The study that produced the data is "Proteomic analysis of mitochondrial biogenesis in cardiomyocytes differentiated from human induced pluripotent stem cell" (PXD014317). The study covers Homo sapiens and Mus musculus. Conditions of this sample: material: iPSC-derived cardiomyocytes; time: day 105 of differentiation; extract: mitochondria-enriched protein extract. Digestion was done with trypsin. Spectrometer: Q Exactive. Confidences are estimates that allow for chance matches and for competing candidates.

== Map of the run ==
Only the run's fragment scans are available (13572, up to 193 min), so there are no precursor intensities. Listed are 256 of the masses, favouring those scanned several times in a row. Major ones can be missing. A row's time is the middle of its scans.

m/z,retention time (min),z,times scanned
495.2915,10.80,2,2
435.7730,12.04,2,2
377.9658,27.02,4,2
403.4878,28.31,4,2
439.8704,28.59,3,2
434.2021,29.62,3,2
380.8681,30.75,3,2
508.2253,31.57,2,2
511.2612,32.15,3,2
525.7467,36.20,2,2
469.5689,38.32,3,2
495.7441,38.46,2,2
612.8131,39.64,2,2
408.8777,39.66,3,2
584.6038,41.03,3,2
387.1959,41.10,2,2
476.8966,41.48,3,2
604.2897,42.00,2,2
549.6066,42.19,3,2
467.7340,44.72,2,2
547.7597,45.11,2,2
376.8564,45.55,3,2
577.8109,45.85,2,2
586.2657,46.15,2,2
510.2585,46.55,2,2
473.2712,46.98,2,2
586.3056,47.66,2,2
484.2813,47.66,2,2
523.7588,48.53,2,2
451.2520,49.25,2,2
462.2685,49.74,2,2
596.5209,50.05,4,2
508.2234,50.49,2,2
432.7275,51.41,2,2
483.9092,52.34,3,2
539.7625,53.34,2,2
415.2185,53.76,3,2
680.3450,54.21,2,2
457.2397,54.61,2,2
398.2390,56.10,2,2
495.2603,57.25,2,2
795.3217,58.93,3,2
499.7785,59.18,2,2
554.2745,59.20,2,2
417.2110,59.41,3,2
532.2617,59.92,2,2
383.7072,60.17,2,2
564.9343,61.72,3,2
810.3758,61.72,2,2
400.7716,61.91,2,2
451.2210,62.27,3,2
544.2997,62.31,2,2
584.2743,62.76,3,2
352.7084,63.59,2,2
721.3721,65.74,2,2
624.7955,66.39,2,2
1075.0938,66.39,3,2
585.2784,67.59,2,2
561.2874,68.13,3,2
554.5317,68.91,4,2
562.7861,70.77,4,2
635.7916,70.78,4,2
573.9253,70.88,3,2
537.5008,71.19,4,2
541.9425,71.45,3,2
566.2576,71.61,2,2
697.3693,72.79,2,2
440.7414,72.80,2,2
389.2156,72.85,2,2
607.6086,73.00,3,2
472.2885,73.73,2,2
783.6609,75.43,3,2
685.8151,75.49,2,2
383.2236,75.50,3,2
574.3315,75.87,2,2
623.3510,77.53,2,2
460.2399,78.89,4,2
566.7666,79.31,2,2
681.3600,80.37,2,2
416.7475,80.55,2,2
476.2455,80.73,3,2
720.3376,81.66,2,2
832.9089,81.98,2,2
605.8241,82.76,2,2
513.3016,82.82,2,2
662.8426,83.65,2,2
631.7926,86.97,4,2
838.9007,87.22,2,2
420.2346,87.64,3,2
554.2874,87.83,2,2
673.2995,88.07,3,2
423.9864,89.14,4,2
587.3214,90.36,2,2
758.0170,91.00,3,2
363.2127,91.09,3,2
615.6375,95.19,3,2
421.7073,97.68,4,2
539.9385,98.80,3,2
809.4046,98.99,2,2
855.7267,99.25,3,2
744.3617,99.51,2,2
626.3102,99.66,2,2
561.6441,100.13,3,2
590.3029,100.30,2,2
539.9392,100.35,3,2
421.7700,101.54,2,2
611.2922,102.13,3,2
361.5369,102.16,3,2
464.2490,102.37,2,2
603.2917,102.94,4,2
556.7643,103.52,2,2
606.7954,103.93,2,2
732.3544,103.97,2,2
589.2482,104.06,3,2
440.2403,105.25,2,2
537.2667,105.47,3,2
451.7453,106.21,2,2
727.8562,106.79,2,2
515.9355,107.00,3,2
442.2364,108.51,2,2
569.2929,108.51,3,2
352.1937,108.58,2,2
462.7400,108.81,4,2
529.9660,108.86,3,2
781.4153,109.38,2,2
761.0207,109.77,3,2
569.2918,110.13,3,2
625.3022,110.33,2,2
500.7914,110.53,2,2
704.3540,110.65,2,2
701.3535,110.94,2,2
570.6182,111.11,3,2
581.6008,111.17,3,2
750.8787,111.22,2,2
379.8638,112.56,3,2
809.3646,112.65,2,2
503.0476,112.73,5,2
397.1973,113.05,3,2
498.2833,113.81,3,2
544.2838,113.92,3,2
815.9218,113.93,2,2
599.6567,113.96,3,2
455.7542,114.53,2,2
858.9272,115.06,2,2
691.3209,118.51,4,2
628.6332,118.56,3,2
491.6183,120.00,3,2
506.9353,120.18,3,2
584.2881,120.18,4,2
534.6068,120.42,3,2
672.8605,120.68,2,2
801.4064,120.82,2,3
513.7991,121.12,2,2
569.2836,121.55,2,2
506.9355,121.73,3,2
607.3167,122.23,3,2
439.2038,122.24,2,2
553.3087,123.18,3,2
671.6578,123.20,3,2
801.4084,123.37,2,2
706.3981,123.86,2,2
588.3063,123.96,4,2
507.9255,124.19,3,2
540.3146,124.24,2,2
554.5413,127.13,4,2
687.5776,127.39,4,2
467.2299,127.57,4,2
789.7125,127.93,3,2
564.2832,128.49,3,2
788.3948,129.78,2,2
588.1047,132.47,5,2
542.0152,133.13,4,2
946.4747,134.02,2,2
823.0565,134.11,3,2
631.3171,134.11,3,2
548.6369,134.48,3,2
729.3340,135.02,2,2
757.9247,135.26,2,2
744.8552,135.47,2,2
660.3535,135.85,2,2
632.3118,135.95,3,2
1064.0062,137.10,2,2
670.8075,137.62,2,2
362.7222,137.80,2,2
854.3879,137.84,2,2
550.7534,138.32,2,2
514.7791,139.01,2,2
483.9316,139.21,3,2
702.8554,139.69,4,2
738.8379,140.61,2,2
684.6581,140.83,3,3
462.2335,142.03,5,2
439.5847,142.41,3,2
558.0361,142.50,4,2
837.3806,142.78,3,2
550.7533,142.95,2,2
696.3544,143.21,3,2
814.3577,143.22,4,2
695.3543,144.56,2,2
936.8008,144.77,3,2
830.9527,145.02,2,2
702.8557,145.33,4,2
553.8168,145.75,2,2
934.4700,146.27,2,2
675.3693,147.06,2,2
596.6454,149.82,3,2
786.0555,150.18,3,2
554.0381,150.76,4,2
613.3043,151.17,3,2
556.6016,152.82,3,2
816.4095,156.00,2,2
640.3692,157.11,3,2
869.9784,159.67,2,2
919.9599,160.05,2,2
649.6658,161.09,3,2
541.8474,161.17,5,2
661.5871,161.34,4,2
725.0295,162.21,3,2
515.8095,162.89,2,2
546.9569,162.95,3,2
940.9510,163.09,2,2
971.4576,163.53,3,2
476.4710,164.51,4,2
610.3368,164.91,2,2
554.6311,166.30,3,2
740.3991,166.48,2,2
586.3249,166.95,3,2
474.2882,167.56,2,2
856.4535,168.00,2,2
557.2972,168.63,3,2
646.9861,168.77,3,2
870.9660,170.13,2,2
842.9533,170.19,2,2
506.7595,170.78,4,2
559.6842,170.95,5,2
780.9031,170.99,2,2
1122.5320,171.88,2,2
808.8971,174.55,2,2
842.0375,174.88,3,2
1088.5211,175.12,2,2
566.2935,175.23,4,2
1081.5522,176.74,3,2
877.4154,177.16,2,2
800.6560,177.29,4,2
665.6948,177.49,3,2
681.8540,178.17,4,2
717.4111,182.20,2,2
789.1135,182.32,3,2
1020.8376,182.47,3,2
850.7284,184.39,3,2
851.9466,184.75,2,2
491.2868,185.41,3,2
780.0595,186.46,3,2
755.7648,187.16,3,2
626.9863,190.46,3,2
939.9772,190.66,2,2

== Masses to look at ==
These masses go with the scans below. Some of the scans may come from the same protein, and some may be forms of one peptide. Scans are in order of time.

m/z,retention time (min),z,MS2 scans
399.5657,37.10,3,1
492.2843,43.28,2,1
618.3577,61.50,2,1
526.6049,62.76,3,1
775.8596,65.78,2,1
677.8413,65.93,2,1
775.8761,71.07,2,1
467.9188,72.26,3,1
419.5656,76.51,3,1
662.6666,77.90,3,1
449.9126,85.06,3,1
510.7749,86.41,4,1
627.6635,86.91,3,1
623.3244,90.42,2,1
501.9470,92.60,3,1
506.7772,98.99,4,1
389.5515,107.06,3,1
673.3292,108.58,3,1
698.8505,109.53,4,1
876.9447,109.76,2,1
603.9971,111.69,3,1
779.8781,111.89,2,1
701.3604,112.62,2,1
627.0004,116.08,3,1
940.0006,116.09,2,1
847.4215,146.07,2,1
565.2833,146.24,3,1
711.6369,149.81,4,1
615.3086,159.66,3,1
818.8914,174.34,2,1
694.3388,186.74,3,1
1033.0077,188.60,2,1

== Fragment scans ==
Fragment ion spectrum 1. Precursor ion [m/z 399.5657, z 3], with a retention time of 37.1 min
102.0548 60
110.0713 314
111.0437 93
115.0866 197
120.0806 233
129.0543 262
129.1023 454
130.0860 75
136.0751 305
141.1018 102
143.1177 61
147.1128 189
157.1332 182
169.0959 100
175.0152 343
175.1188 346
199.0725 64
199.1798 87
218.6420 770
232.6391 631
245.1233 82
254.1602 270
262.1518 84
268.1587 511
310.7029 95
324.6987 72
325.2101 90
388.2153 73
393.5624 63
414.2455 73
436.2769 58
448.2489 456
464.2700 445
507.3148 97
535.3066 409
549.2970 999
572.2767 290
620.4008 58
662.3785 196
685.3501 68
Fragment ions:
mz,ion
110.07,imm H
175.12,y1
232.64,b4(2+)
245.12,y2-17
262.15,y2
268.16,b5(2+)
324.70,b6(2+)
393.56,parent-18(3+)
436.28,a4
448.25,y4
464.27,b4
507.31,a5
535.31,b5
549.30,y5
662.38,y6
Sequence: GRLHALTSVSR (firm)
From: Xin actin-binding repeat-containing protein 1 (XIRP1, Q702N8)

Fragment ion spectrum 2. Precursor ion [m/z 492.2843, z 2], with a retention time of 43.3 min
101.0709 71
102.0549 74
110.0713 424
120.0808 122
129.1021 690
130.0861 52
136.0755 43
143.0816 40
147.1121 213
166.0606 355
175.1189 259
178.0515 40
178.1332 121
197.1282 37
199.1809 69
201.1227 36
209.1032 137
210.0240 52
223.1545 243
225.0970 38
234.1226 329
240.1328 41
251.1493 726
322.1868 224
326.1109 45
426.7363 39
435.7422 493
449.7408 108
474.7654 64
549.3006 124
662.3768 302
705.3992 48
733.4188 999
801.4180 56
Relative to scan 1, this peptide measures about 213.12 Da lighter. Recurring here: that scan's y1, y5 and y6. Moved by the same mass: scan 1's b4 to 251.15 (b2 here), b5 to 322.19 (b3 here).
Fragment ions:
mz,ion
110.07,imm H
175.12,y1
209.10,int HA
223.15,a2
251.15,b2
322.19,b3
426.74,y8-18(2+)
435.74,y8(2+)
549.30,y5
662.38,y6
733.42,y7
Sequence: LHALTSVSR (firm)
From: Xin actin-binding repeat-containing protein 1 (XIRP1, Q702N8)

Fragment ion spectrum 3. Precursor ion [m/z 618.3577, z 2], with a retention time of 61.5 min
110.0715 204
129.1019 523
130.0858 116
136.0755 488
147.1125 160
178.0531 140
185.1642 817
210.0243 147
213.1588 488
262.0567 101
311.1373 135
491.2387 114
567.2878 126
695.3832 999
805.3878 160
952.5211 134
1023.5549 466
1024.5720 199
Fragment ions:
mz,ion
110.07,imm H
129.10,y1-18
130.09,y1-17
147.11,y1
185.16,a2
213.16,b2
695.38,y7
952.52,y10
1023.55,y11
Sequence: VIAGSIPAGSVHK (good)
From: Xin actin-binding repeat-containing protein 1 (XIRP1, Q702N8)

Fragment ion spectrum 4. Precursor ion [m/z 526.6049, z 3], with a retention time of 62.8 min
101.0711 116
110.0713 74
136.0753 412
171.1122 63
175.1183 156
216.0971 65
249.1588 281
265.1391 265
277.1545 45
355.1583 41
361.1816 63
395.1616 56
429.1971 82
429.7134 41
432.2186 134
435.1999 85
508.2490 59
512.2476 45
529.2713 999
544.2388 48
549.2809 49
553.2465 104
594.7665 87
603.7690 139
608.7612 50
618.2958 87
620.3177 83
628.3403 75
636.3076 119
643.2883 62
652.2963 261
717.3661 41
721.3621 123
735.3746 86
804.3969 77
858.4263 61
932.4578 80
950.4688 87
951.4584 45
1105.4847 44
Fragment ions:
mz,ion
101.07,imm Q
110.07,imm H
175.12,y1
216.10,int SQ
265.14,y5(2+)
355.16,int PAGE
361.18,y3
395.16,b3
432.22,y4
508.25,b4
512.25,y5-17
529.27,y5
618.30,b5-18
628.34,y6
636.31,b5
717.37,b6-18
735.37,b6
804.40,b7-18
932.46,b8-18
950.47,b8
Sequence: EQHLQVSQVPAGER (firm)
From: Xin actin-binding repeat-containing protein 1 (XIRP1, Q702N8)
Probable second peptide in the scan: LYPTSC(cam)HTAC(cam)TLR [z=3] - b2 277.15, y4 549.28, y5 620.32, y6 721.36, y7 858.43, y9 1105.48

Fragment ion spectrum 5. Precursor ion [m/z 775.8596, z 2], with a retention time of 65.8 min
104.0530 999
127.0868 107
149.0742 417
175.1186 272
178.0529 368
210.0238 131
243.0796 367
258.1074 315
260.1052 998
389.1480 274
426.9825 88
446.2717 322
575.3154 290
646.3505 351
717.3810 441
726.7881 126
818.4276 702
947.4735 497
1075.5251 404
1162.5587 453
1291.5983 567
Fragment ions:
mz,ion
104.05,imm M
175.12,y1
243.08,b2-17
258.11,int QE
260.11,b2
389.15,b3
446.27,y4
575.32,y5
646.35,y6
717.38,y7
818.43,y8
947.47,y9
1075.53,y10
1162.56,y11
1291.60,y12
Sequence: MQESQETAAEGTLR (firm)
From: Xin actin-binding repeat-containing protein 1 (XIRP1, Q702N8)

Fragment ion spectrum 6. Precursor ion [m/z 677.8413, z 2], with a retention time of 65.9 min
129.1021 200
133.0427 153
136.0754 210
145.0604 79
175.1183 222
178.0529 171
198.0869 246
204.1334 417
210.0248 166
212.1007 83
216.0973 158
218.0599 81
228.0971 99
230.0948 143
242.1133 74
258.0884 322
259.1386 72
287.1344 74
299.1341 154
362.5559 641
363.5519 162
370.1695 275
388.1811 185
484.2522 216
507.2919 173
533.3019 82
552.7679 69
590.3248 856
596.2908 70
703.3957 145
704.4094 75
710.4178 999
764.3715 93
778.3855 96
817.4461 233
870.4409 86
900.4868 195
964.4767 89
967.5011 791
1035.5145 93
Fragment ions:
mz,ion
129.10,y1-18
133.04,imm C(cam)
198.09,b3-18
204.13,y2
216.10,b3
259.14,a4
287.13,b4
370.17,b5-18
388.18,b5
484.25,y9(2+)
507.29,int PPQAI
710.42,y7
870.44,y8
967.50,y9
Sequence: ASGATPC(cam)PPQAIGK (good)
From: Xin actin-binding repeat-containing protein 1 (XIRP1, Q702N8)

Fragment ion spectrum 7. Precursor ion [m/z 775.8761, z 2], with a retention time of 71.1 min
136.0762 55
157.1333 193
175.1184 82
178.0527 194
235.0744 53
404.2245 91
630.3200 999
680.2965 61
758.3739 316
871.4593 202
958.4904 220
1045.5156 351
Fragment ions:
mz,ion
157.13,a2
175.12,y1
235.07,int SM(ox)
404.22,y4
630.32,y6
680.30,b7
758.37,y7
871.46,y8
958.49,y9
1045.52,y10
Sequence: ALSSM(ox)SSLQPEASAR (firm)
From: Xin actin-binding repeat-containing protein 1 (XIRP1, Q702N8)

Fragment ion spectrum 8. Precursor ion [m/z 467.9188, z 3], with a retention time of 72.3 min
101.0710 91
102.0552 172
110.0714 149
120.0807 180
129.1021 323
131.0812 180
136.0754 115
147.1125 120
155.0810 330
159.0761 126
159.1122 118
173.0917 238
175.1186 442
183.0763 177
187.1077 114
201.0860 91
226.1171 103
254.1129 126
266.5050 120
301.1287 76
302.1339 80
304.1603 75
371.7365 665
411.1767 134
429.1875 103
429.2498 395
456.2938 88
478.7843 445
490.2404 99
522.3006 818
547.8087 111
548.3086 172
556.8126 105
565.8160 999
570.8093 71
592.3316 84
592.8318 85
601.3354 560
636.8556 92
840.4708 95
Fragment ions:
mz,ion
101.07,imm Q
102.06,a1
131.08,int AS-28
159.08,int AS
159.11,int SV-28
173.09,a2
175.12,y1
183.08,b2-18
187.11,int SV
201.09,b2
254.11,b3-18
302.13,int SVD
371.74,y6(2+)
429.25,y7(2+)
478.78,y8(2+)
522.30,y9(2+)
556.81,y10-18(2+)
565.82,y10(2+)
592.33,y11-18(2+)
592.83,y11-18(2+)+i
601.34,y11(2+)
636.86,y12(2+)
840.47,y7-17
Sequence: EAASSVDVQALRR (firm)
From: Xin actin-binding repeat-containing protein 1 (XIRP1, Q702N8)

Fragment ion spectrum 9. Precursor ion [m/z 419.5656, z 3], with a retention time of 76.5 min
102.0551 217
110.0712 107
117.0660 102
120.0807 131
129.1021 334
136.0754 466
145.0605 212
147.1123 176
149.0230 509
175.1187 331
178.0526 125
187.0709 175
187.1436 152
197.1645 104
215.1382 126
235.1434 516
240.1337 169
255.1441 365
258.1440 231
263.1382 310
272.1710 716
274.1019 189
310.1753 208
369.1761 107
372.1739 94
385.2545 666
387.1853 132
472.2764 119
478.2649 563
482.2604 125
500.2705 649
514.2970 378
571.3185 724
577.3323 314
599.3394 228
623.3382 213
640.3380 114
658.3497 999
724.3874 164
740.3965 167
Fragment ions:
mz,ion
102.06,imm E
117.07,int SG-28
145.06,int SG
175.12,y1
187.07,int GE
240.13,b2-18
255.14,y2-17
258.14,b2
272.17,y2
274.10,int SGE
369.18,b3-18
372.17,int EEL
385.25,y3
387.19,b3
472.28,a4
482.26,b4-18
500.27,b4
514.30,y4
571.32,y5
599.34,b5
640.34,y6-18
658.35,y6
740.40,y7-17
Sequence: KEELVSGELPR (firm)
From: Xin actin-binding repeat-containing protein 1 (XIRP1, Q702N8)

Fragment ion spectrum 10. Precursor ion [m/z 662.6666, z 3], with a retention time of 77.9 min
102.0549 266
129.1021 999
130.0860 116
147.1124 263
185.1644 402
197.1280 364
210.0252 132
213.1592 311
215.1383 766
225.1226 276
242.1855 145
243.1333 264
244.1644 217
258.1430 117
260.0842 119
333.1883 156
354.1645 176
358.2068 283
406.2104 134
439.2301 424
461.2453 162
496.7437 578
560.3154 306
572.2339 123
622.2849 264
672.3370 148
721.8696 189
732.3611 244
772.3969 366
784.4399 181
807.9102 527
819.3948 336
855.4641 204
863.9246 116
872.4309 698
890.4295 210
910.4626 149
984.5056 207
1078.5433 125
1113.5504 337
Fragment ions:
mz,ion
102.05,a1
215.14,a2
225.12,b2-18
243.13,b2
333.19,y3
354.16,b3-18
461.25,y4
560.32,y5
672.34,y13(2+)
721.87,y14(2+)
732.36,y7
772.40,y15(2+)
807.91,y16(2+)
819.39,y8
863.92,y17-17(2+)
872.43,y17(2+)
890.43,y9
910.46,b8-18
1078.54,b10-18
Sequence: ELEATVREPAASGDVQGTR (firm)
From: Xin actin-binding repeat-containing protein 1 (XIRP1, Q702N8)

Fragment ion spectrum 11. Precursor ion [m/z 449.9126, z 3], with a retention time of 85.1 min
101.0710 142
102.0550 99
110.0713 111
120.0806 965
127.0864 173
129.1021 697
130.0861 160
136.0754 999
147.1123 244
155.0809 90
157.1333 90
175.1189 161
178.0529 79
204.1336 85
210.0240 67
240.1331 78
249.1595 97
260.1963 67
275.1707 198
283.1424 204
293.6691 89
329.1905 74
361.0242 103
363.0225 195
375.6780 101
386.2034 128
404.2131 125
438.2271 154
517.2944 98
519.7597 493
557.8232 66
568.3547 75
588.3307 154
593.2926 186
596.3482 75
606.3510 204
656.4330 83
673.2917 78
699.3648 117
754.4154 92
Fragment ions:
mz,ion
101.07,a1
102.06,imm E
120.08,b2-18(2+)
129.10,y1-18
130.09,y1-17
147.11,y1
204.13,y2
240.13,b2-17
275.17,y3
386.20,b3
404.21,y4
517.29,y5
588.33,y6
699.36,y7-17
Sequence: QKEVFQALEAGK (firm)
From: Xin actin-binding repeat-containing protein 1 (XIRP1, Q702N8)

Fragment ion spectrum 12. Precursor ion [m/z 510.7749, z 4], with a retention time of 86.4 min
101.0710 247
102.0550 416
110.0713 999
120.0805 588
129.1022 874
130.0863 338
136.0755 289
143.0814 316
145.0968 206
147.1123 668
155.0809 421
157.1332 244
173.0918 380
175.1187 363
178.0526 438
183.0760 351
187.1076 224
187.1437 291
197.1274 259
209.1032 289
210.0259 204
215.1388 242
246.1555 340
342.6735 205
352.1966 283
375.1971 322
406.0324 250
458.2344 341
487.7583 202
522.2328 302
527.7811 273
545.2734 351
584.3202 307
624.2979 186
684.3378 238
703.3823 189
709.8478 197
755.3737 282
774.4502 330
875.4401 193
Fragment ions:
mz,ion
102.06,imm E
110.07,imm H
175.12,y1
187.14,a2
197.13,b2-18
215.14,b2
246.16,y2
352.20,b3
375.20,y3
458.23,y4-64
522.23,y4
703.38,b14(2+)
Sequence: TLHATPGILHHGGILM(ox)EAR (good)
From: Xin actin-binding repeat-containing protein 1 (XIRP1, Q702N8)

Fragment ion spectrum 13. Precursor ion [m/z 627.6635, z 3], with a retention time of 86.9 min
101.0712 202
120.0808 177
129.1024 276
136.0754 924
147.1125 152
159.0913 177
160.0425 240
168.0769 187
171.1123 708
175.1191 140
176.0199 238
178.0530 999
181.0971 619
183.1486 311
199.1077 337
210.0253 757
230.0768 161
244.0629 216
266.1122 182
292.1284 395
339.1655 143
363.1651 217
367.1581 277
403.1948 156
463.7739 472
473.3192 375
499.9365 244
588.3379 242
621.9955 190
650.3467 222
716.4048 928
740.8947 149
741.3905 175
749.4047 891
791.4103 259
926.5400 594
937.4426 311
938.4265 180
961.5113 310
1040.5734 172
Fragment ions:
mz,ion
101.07,a1
129.10,y1-18
147.11,y1
168.08,b2-18
171.11,int GL
181.10,int PT-18
199.11,int PT
266.11,b3-17
367.16,b4-17
463.77,y8(2+)
473.32,y4
588.34,y5
622.00,parent-17(3+)
650.35,y12(2+)
716.40,y6
740.89,y14-17(2+)
741.39,y14-17(2+)+i
749.40,y14(2+)
791.41,y15-17(2+)
926.54,y8
937.44,b10-18
938.43,b10-17
1040.57,y9
Sequence: QGPTPTATSNPIQDGLRK (good)
From: Xin actin-binding repeat-containing protein 1 (XIRP1, Q702N8)

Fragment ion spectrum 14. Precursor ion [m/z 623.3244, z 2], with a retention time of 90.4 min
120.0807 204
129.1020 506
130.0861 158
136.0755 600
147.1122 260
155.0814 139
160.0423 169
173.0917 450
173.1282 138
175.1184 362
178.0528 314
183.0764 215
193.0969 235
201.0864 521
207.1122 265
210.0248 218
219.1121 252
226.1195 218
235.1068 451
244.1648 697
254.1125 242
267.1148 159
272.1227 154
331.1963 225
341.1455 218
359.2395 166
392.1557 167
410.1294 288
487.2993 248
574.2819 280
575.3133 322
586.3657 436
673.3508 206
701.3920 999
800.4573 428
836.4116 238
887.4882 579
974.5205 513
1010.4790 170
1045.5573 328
Fragment ions:
mz,ion
173.09,a2
175.12,y1
183.08,b2-18
201.09,b2
254.11,b3-18
272.12,b3
341.15,b4-18
359.24,y3
487.30,y4
586.37,y5
701.39,y6
800.46,y7
887.49,y8
974.52,y9
1045.56,y10
Sequence: EAASSVDVQALR (firm)
From: Xin actin-binding repeat-containing protein 1 (XIRP1, Q702N8)

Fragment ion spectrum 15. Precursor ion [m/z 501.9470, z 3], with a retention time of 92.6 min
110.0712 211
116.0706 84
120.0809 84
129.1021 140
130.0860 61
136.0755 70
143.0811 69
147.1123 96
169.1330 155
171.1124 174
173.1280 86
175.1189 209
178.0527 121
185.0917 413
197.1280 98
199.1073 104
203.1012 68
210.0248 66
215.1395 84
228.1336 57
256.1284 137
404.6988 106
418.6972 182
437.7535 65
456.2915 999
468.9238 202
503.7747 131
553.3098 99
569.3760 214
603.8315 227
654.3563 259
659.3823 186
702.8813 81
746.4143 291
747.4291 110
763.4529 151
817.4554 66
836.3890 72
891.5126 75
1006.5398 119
Fragment ions:
mz,ion
110.07,imm H
169.13,a2
171.11,int PT-28
175.12,y1
185.09,int TT-18
197.13,b2
199.11,int PT
203.10,int TT
456.29,y4
468.92,y13(3+)
503.77,y9(2+)
553.31,y10(2+)
569.38,y5
603.83,y11(2+)
654.36,y12(2+)
702.88,y13(2+)
763.45,y7
891.51,y8
1006.54,y9
Sequence: VPTTVDQGHIPLAR (firm)
From: Xin actin-binding repeat-containing protein 1 (XIRP1, Q702N8)

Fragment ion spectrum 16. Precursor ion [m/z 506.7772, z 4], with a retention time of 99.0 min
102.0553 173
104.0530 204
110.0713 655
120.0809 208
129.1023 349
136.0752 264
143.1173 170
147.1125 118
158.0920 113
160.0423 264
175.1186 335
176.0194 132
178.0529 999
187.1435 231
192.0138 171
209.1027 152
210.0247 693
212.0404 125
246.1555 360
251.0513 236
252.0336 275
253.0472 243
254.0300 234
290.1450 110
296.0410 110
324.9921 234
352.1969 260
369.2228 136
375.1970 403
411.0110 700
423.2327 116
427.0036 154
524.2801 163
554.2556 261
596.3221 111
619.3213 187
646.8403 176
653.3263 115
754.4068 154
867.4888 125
Compared with scan 12, this peptide measures about 15.99 Da lighter. The peaks in common include that scan's b3, y1, y2 and y3.
Fragment ions:
mz,ion
102.06,imm E
104.05,imm M
110.07,imm H
158.09,y1-17
175.12,y1
187.14,a2
246.16,y2
352.20,b3
375.20,y3
423.23,b4
524.28,b5
619.32,y5
646.84,b13(2+)
Sequence: TLHATPGILHHGGILMEAR (good)
From: Xin actin-binding repeat-containing protein 1 (XIRP1, Q702N8)

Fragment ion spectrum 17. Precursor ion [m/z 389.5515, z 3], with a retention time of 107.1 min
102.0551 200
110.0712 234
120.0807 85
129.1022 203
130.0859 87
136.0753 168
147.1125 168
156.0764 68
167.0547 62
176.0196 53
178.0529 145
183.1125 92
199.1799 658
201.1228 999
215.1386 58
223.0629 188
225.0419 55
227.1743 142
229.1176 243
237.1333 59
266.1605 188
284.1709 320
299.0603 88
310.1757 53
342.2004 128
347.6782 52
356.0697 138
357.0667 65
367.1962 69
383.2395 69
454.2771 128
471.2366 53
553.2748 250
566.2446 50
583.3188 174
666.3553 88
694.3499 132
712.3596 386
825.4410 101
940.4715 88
Fragment ions:
mz,ion
102.06,imm E
110.07,imm H
129.10,y1-18
130.09,y1-17
147.11,y1
199.18,a2
201.12,int LD-28
227.17,b2
229.12,int LD
237.13,int VH
266.16,y2-18
284.17,y2
342.20,b3
347.68,y6-18(2+)
383.24,y3
454.28,y4
583.32,y5
694.35,y6-18
712.36,y6
825.44,y7
940.47,y8
Sequence: LLDIEEAVHK (firm)
From: Xin actin-binding repeat-containing protein 1 (XIRP1, Q702N8)

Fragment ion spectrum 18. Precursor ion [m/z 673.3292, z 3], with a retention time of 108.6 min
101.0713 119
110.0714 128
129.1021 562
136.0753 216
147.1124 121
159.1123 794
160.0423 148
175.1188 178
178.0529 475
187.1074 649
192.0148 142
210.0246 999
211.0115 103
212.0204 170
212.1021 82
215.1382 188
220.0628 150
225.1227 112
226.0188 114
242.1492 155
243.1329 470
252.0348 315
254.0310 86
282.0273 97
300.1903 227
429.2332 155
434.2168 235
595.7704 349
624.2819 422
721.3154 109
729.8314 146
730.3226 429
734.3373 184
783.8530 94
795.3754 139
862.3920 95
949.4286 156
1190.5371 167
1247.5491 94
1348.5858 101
Fragment ions:
mz,ion
101.07,imm Q
110.07,imm H
136.08,imm Y
159.11,a2
175.12,y1
187.11,b2
212.10,int GPG
215.14,int LE-28
225.12,int LE-18
242.15,int LQ
243.13,int LE
300.19,b3
429.23,b4
434.22,y4
595.77,y11(2+)
624.28,y12(2+)
729.83,y14-18(2+)
730.32,y14-17(2+)
734.34,y6
795.38,y15(2+)
862.39,y7
949.43,y8
1190.54,y11
1247.55,y12
Sequence: SVLELQTGPGSSQHYGAMR (firm)
From: Xin actin-binding repeat-containing protein 1 (XIRP1, Q702N8)

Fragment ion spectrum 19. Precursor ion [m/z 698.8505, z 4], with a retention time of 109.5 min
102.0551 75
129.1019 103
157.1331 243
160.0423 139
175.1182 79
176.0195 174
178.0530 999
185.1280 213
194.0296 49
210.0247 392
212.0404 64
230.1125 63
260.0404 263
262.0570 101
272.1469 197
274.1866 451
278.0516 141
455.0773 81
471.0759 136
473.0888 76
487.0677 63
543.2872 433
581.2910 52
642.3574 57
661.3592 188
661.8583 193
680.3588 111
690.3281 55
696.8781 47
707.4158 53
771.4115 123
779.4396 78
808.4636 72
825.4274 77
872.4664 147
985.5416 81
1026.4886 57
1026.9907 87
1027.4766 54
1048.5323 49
Fragment ions:
mz,ion
102.06,imm E
157.13,a2
175.12,y1
185.13,b2
272.15,y5(2+)
274.19,y2
543.29,y5
581.29,int PPKEE
642.36,y6
661.36,y12(2+)
661.86,y12(2+)+i
680.36,int PPKEEV
696.88,y13(2+)
825.43,y16(2+)
1026.49,b20(2+)
1026.99,b20(2+)+i
Sequence: ALDTLKGDEEAGAEAPPKEEVVPGDVR (good)
From: Xin actin-binding repeat-containing protein 1 (XIRP1, Q702N8)

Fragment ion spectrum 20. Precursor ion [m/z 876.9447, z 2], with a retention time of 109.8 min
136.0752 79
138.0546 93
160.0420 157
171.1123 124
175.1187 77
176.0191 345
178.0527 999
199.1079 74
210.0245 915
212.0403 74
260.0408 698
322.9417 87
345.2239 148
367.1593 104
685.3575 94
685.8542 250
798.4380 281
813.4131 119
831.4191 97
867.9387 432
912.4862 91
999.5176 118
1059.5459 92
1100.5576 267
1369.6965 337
Against scan 13, the neutral mass is about 128.09 Da lighter. Shifted by that mass, divided by the ion's charge: scan 13's y4 to 345.22 (y3 here), y8 to 798.44 (y7 here), y9 to 912.49 (y8 here), y14(2+) to 685.36 (y13(2+) here).
Fragment ions:
mz,ion
175.12,y1
345.22,y3
367.16,b4-17
685.36,y13(2+)
798.44,y7
867.94,parent-18(2+)
912.49,y8
999.52,y9
1100.56,y10
1369.70,y13
Sequence: QGPTPTATSNPIQDGLR (good)
From: Xin actin-binding repeat-containing protein 1 (XIRP1, Q702N8)

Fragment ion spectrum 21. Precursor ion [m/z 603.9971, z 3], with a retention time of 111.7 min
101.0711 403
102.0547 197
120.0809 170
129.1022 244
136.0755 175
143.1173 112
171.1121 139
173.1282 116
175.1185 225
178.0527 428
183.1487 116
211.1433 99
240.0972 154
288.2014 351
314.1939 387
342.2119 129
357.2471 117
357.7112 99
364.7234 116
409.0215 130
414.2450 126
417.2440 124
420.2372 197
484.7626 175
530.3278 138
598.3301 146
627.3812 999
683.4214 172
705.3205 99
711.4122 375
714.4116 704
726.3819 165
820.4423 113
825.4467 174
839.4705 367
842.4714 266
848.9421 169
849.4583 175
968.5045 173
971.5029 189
Fragment ions:
mz,ion
101.07,imm Q
102.05,imm E
143.12,a2
171.11,b2
175.12,y1
183.15,int PL-28
211.14,int PL
288.20,y2
314.19,y5(2+)
357.71,y6(2+)
414.25,b4
417.24,y3
420.24,b8(2+)
484.76,b9(2+)
530.33,y4
598.33,b6
627.38,y5
683.42,a7
711.41,b7
714.41,y6
820.44,y14(2+)
825.45,y7-17
839.47,b8
842.47,y7
848.94,y15(2+)
968.50,b9
971.50,y8
Sequence: LGSRPSLQEQSPLELR (fair); LGSRPSIQEQSPLELR (speculative)
I/L variants: identical fragment masses.
From: Xin actin-binding repeat-containing protein 1 (XIRP1, Q702N8)

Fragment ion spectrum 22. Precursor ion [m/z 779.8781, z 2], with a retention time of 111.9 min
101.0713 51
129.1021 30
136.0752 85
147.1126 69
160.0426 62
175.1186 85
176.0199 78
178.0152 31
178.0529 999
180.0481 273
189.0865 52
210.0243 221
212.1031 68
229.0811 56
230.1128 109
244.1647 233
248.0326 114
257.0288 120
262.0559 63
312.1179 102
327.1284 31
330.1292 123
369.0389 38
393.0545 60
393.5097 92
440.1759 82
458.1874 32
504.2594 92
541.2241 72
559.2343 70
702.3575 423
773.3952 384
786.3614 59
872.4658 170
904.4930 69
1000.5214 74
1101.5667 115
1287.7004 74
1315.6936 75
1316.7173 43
Fragment ions:
mz,ion
101.07,imm Q
175.12,y1
229.08,b2
312.12,b3-18
330.13,b3
440.18,b4-18
458.19,b4
504.26,y4
541.22,b5-18
559.23,b5
702.36,y6
773.40,y7
786.36,b7
872.47,y8
1000.52,y9
1101.57,y10
Sequence: (ac)-ADTQTQVAPTPTMR (firm)
From: Xin actin-binding repeat-containing protein 1 (XIRP1, Q702N8)

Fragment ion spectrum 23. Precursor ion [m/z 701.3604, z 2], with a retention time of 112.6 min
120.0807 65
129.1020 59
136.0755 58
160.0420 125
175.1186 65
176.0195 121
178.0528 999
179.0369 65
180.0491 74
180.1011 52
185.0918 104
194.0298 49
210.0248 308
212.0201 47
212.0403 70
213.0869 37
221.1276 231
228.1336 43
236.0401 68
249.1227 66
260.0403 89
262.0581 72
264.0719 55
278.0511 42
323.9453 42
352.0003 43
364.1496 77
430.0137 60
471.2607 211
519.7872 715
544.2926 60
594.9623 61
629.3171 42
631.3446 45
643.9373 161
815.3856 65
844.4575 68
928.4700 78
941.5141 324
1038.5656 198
Fragment ions:
mz,ion
120.08,imm F
175.12,y1
221.13,a2
249.12,b2
364.15,b3
471.26,y9(2+)
519.79,y10(2+)
631.34,y5
844.46,y8
941.51,y9
1038.57,y10
Sequence: TFDPPGGVQLSQR (firm)
From: Xin actin-binding repeat-containing protein 1 (XIRP1, Q702N8)

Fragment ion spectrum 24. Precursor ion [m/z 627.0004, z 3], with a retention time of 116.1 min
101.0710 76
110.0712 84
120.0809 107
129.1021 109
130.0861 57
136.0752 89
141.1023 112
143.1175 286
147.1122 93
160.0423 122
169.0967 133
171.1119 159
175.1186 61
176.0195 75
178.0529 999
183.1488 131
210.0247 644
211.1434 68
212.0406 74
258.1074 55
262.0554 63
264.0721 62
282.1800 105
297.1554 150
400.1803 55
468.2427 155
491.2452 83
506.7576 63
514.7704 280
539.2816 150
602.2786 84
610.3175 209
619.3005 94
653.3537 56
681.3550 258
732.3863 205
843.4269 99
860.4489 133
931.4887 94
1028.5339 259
Fragment ions:
mz,ion
101.07,imm Q
129.10,y1-18
130.09,y1-17
143.12,a2
147.11,y1
171.11,b2
258.11,int AGE
282.18,int PLA
297.16,int PAQ
468.24,int PLAGE
491.25,y4
514.77,y9(2+)
539.28,int PLAGEA
602.28,y5-17
619.30,y5
732.39,y6
843.43,y7-17
860.45,y7
931.49,y8
1028.53,y9
Sequence: AVPLAGEAAAPAQLQNTEK (good)
From: Xin actin-binding repeat-containing protein 1 (XIRP1, Q702N8)

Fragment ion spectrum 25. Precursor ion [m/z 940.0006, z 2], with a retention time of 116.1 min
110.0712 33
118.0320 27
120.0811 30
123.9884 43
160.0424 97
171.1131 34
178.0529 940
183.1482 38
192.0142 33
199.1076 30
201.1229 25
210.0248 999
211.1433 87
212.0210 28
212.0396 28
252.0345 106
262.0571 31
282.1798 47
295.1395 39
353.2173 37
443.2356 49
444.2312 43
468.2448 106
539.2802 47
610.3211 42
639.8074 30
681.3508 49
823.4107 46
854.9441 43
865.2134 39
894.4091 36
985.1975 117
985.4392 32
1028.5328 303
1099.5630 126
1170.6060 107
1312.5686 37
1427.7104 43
Fragment ions:
mz,ion
171.11,b2
854.94,y17(2+)
1028.53,y9
1099.56,y10
1170.61,y11
1427.71,y14
Sequence: AVPLAGEAAAPAQLQNTEK (good)
From: Xin actin-binding repeat-containing protein 1 (XIRP1, Q702N8)

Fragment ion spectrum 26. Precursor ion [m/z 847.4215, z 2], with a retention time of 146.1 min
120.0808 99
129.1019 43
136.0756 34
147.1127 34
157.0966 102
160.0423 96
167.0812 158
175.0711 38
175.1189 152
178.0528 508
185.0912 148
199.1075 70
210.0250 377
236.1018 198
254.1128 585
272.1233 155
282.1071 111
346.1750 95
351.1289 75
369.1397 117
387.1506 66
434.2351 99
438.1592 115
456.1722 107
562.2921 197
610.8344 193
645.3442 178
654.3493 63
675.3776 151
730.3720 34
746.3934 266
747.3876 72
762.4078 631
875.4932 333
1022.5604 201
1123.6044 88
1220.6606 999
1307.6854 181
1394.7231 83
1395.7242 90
Fragment ions:
mz,ion
120.08,imm F
157.10,int SP-28
167.08,int SP-18
175.07,a2
175.12,y1
185.09,int SP
199.11,int PT
272.12,a3
282.11,b3-18
346.18,int PTF
369.14,b4-18
387.15,b4
434.24,y4
456.17,b5-18
562.29,y5
610.83,y11(2+)
645.34,y12-18(2+)
654.35,y12(2+)
675.38,y6
746.39,y14(2+)
762.41,y7
875.49,y8
1022.56,y9
1123.60,y10
1220.66,y11
1307.69,y12
1394.72,y13
1395.72,y13+i
Sequence: DSPSSPTFISIQSATR (firm)
From: Xin actin-binding repeat-containing protein 1 (XIRP1, Q702N8)

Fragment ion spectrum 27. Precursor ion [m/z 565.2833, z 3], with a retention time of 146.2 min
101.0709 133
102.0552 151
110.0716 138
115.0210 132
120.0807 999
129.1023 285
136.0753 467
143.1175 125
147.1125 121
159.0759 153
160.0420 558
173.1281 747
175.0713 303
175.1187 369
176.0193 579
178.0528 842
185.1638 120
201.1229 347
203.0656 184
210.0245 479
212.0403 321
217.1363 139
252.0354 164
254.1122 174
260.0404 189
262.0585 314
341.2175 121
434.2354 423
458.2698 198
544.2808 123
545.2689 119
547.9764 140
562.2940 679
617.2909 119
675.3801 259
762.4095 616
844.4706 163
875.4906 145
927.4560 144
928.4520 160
The same neutral mass as scan 26, at another charge and at about the same time. Shared peaks include scan 26's y1, y4, y5, y6, y7 and y8.
Fragment ions:
mz,ion
101.07,imm Q
120.08,imm F
175.07,a2
175.12,y1
203.07,b2
434.24,y4
544.28,y5-18
545.27,y5-17
562.29,y5
617.29,int PSSPTF
675.38,y6
762.41,y7
875.49,y8
Sequence: DSPSSPTFISIQSATR (good)
From: Xin actin-binding repeat-containing protein 1 (XIRP1, Q702N8)

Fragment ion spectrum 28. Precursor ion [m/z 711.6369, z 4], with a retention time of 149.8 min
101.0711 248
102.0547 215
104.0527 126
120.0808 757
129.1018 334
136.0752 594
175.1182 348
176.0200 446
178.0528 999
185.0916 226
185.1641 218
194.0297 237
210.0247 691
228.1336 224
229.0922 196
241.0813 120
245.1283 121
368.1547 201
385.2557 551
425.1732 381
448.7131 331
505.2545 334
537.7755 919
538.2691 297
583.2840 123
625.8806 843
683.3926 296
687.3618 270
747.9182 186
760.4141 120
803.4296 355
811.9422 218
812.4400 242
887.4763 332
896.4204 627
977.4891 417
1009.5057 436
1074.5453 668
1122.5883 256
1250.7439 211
Fragment ions:
mz,ion
101.07,imm Q
102.05,imm E
175.12,y1
385.26,y3
448.71,b8(2+)
505.25,b9(2+)
583.28,b5
625.88,y11(2+)
683.39,y12(2+)
747.92,y13(2+)
803.43,y14-17(2+)
811.94,y14(2+)
812.44,y14(2+)+i
896.42,b8
1009.51,b9
1122.59,b10
1250.74,y11
Sequence: RPDVDQQGLLVQEDPTGQLQLKPLR (good)
From: Xin actin-binding repeat-containing protein 1 (XIRP1, Q702N8)

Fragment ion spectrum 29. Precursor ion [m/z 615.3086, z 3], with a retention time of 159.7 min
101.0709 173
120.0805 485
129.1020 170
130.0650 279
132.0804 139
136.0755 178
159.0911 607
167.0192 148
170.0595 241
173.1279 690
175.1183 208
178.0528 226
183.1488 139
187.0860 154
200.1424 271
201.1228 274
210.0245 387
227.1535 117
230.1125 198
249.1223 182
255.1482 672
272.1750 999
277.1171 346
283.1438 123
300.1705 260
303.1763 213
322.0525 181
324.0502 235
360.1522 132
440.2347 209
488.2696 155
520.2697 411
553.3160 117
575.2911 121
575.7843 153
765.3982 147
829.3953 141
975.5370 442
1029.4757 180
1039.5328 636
Fragment ions:
mz,ion
101.07,imm Q
120.08,imm F
159.09,imm W
175.12,y1
230.11,int TQ
249.12,int FE-28
272.18,a2
277.12,int FE
300.17,b2
303.18,y2
440.23,y3
488.27,y8-64(2+)
520.27,y8(2+)
553.32,y4
575.29,y9-18(2+)
575.78,y9-17(2+)
765.40,y6-64
829.40,y6
975.54,y8-64
1039.53,y8
Sequence: WLFETQPLEM(ox)IHQR (firm)
From: Xin actin-binding repeat-containing protein 1 (XIRP1, Q702N8)

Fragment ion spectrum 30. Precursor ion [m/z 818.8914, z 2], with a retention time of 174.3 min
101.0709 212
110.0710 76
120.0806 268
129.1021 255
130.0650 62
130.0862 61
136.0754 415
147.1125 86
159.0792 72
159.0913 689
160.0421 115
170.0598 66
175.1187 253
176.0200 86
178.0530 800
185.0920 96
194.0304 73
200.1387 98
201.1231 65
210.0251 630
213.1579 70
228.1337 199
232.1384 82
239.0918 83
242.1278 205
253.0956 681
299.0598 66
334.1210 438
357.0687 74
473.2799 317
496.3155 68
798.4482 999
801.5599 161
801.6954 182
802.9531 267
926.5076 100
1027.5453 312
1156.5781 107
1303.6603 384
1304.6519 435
Fragment ions:
mz,ion
101.07,imm Q
120.08,imm F
159.09,imm W
175.12,y1
232.14,y2
334.12,b2
473.28,y4
798.45,y7
926.51,y8
1027.55,y9
1156.58,y10
1303.66,y11
Sequence: WM(ox)FETQPLDQLGR (firm)
From: Xin actin-binding repeat-containing protein 1 (XIRP1, Q702N8)

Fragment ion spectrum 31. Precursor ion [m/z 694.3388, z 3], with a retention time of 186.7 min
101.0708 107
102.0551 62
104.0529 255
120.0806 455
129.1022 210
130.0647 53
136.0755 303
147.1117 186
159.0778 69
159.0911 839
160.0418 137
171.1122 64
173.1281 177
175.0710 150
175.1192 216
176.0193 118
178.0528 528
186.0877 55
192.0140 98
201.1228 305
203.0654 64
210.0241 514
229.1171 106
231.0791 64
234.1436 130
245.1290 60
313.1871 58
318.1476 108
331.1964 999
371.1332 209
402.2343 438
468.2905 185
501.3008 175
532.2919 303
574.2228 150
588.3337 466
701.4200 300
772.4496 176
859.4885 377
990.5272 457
Fragment ions:
mz,ion
104.05,imm M
129.10,y1-18
147.11,y1
159.09,imm W
171.11,int GI
173.13,int TV-28
175.07,a2
186.09,int NA
201.12,int TV
203.07,b2
234.14,y2
313.19,y3-18
318.15,int GIM(ox)
331.20,y3
371.13,b3-18
402.23,y4
501.30,y5
574.22,b5
588.33,y6
701.42,y7
772.45,y8
859.49,y9
990.53,y10
Sequence: DSWNAGIM(ox)TVMSALSVAPSK (firm)
From: MICOS complex subunit MIC13 (MICOS13, Q5XKP0)

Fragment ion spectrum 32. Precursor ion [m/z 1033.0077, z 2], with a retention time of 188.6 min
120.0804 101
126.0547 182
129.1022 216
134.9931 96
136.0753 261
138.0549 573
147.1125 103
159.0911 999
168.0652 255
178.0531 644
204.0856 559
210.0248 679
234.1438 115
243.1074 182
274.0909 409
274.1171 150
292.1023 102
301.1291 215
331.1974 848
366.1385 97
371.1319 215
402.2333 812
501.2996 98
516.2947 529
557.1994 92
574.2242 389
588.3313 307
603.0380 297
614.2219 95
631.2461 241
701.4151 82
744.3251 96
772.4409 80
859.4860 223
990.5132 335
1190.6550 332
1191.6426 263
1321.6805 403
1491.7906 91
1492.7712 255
Compared with scan 31, this peptide measures about 15.99 Da lighter. Shared peaks include that scan's y2, y3, y4, y5, y6, y7, y9 and y10.
Fragment ions:
mz,ion
129.10,y1-18
147.11,y1
159.09,imm W
234.14,y2
243.11,int NAG
274.12,int SW
301.13,int WN
331.20,y3
371.13,b3-18
402.23,y4
501.30,y5
557.20,b5-17
574.22,b5
588.33,y6
614.22,b6-17
631.25,b6
701.42,y7
744.33,b7
859.49,y9
990.51,y10
1190.66,y12
1321.68,y13
1491.79,y15
Sequence: DSWNAGIMTVMSALSVAPSK (firm)
From: MICOS complex subunit MIC13 (MICOS13, Q5XKP0)

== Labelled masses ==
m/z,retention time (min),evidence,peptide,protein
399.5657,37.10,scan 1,GRLHALTSVSR,XIRP1
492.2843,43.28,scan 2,LHALTSVSR,XIRP1
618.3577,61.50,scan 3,VIAGSIPAGSVHK,XIRP1
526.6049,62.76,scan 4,EQHLQVSQVPAGER,XIRP1
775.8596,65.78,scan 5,MQESQETAAEGTLR,XIRP1
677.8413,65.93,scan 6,ASGATPC(cam)PPQAIGK,XIRP1
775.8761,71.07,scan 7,ALSSM(ox)SSLQPEASAR,XIRP1
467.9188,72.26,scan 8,EAASSVDVQALRR,XIRP1
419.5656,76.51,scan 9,KEELVSGELPR,XIRP1
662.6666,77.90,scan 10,ELEATVREPAASGDVQGTR,XIRP1
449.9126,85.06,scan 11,QKEVFQALEAGK,XIRP1
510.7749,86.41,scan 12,TLHATPGILHHGGILM(ox)EAR,XIRP1
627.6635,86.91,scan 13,QGPTPTATSNPIQDGLRK,XIRP1
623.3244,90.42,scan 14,EAASSVDVQALR,XIRP1
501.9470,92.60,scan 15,VPTTVDQGHIPLAR,XIRP1
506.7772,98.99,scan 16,TLHATPGILHHGGILMEAR,XIRP1
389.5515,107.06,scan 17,LLDIEEAVHK,XIRP1
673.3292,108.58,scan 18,SVLELQTGPGSSQHYGAMR,XIRP1
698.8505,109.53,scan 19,ALDTLKGDEEAGAEAPPKEEVVPGDVR,XIRP1
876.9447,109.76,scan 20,QGPTPTATSNPIQDGLR,XIRP1
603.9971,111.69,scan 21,LGSRPSLQEQSPLELR (I or L uncertain),XIRP1
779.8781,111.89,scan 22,(ac)-ADTQTQVAPTPTMR,XIRP1
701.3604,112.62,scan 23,TFDPPGGVQLSQR,XIRP1
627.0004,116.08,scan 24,AVPLAGEAAAPAQLQNTEK,XIRP1
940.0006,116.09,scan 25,AVPLAGEAAAPAQLQNTEK,XIRP1
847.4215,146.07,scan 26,DSPSSPTFISIQSATR,XIRP1
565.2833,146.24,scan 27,DSPSSPTFISIQSATR,XIRP1
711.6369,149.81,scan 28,RPDVDQQGLLVQEDPTGQLQLKPLR,XIRP1
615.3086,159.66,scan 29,WLFETQPLEM(ox)IHQR,XIRP1
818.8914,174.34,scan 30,WM(ox)FETQPLDQLGR,XIRP1
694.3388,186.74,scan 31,DSWNAGIM(ox)TVMSALSVAPSK,MICOS13
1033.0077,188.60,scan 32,DSWNAGIMTVMSALSVAPSK,MICOS13

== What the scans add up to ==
- Scans 1, 2, 3, 4, 5, 6, 7, 8, 9, 10, 11, 12, 13, 14, 15, 16, 17, 18, 19, 20, 21, 22, 23, 24, 25, 26, 27, 28, 29 and 30: 27 peptides of Xin actin-binding repeat-containing protein 1 (XIRP1, Q702N8). These scans cover residues 2-15, 174-192, 203-218, 353-379, 491-501, 514-526, 552-565, 643-656, 696-707, 715-727, 763-795, 819-829, 837-861, 987-1019, 1078-1095, 1150-1162, 1376-1389, 1484-1496, 1547-1571, 1665-1680 and 1748-1766 of its 1843 residues.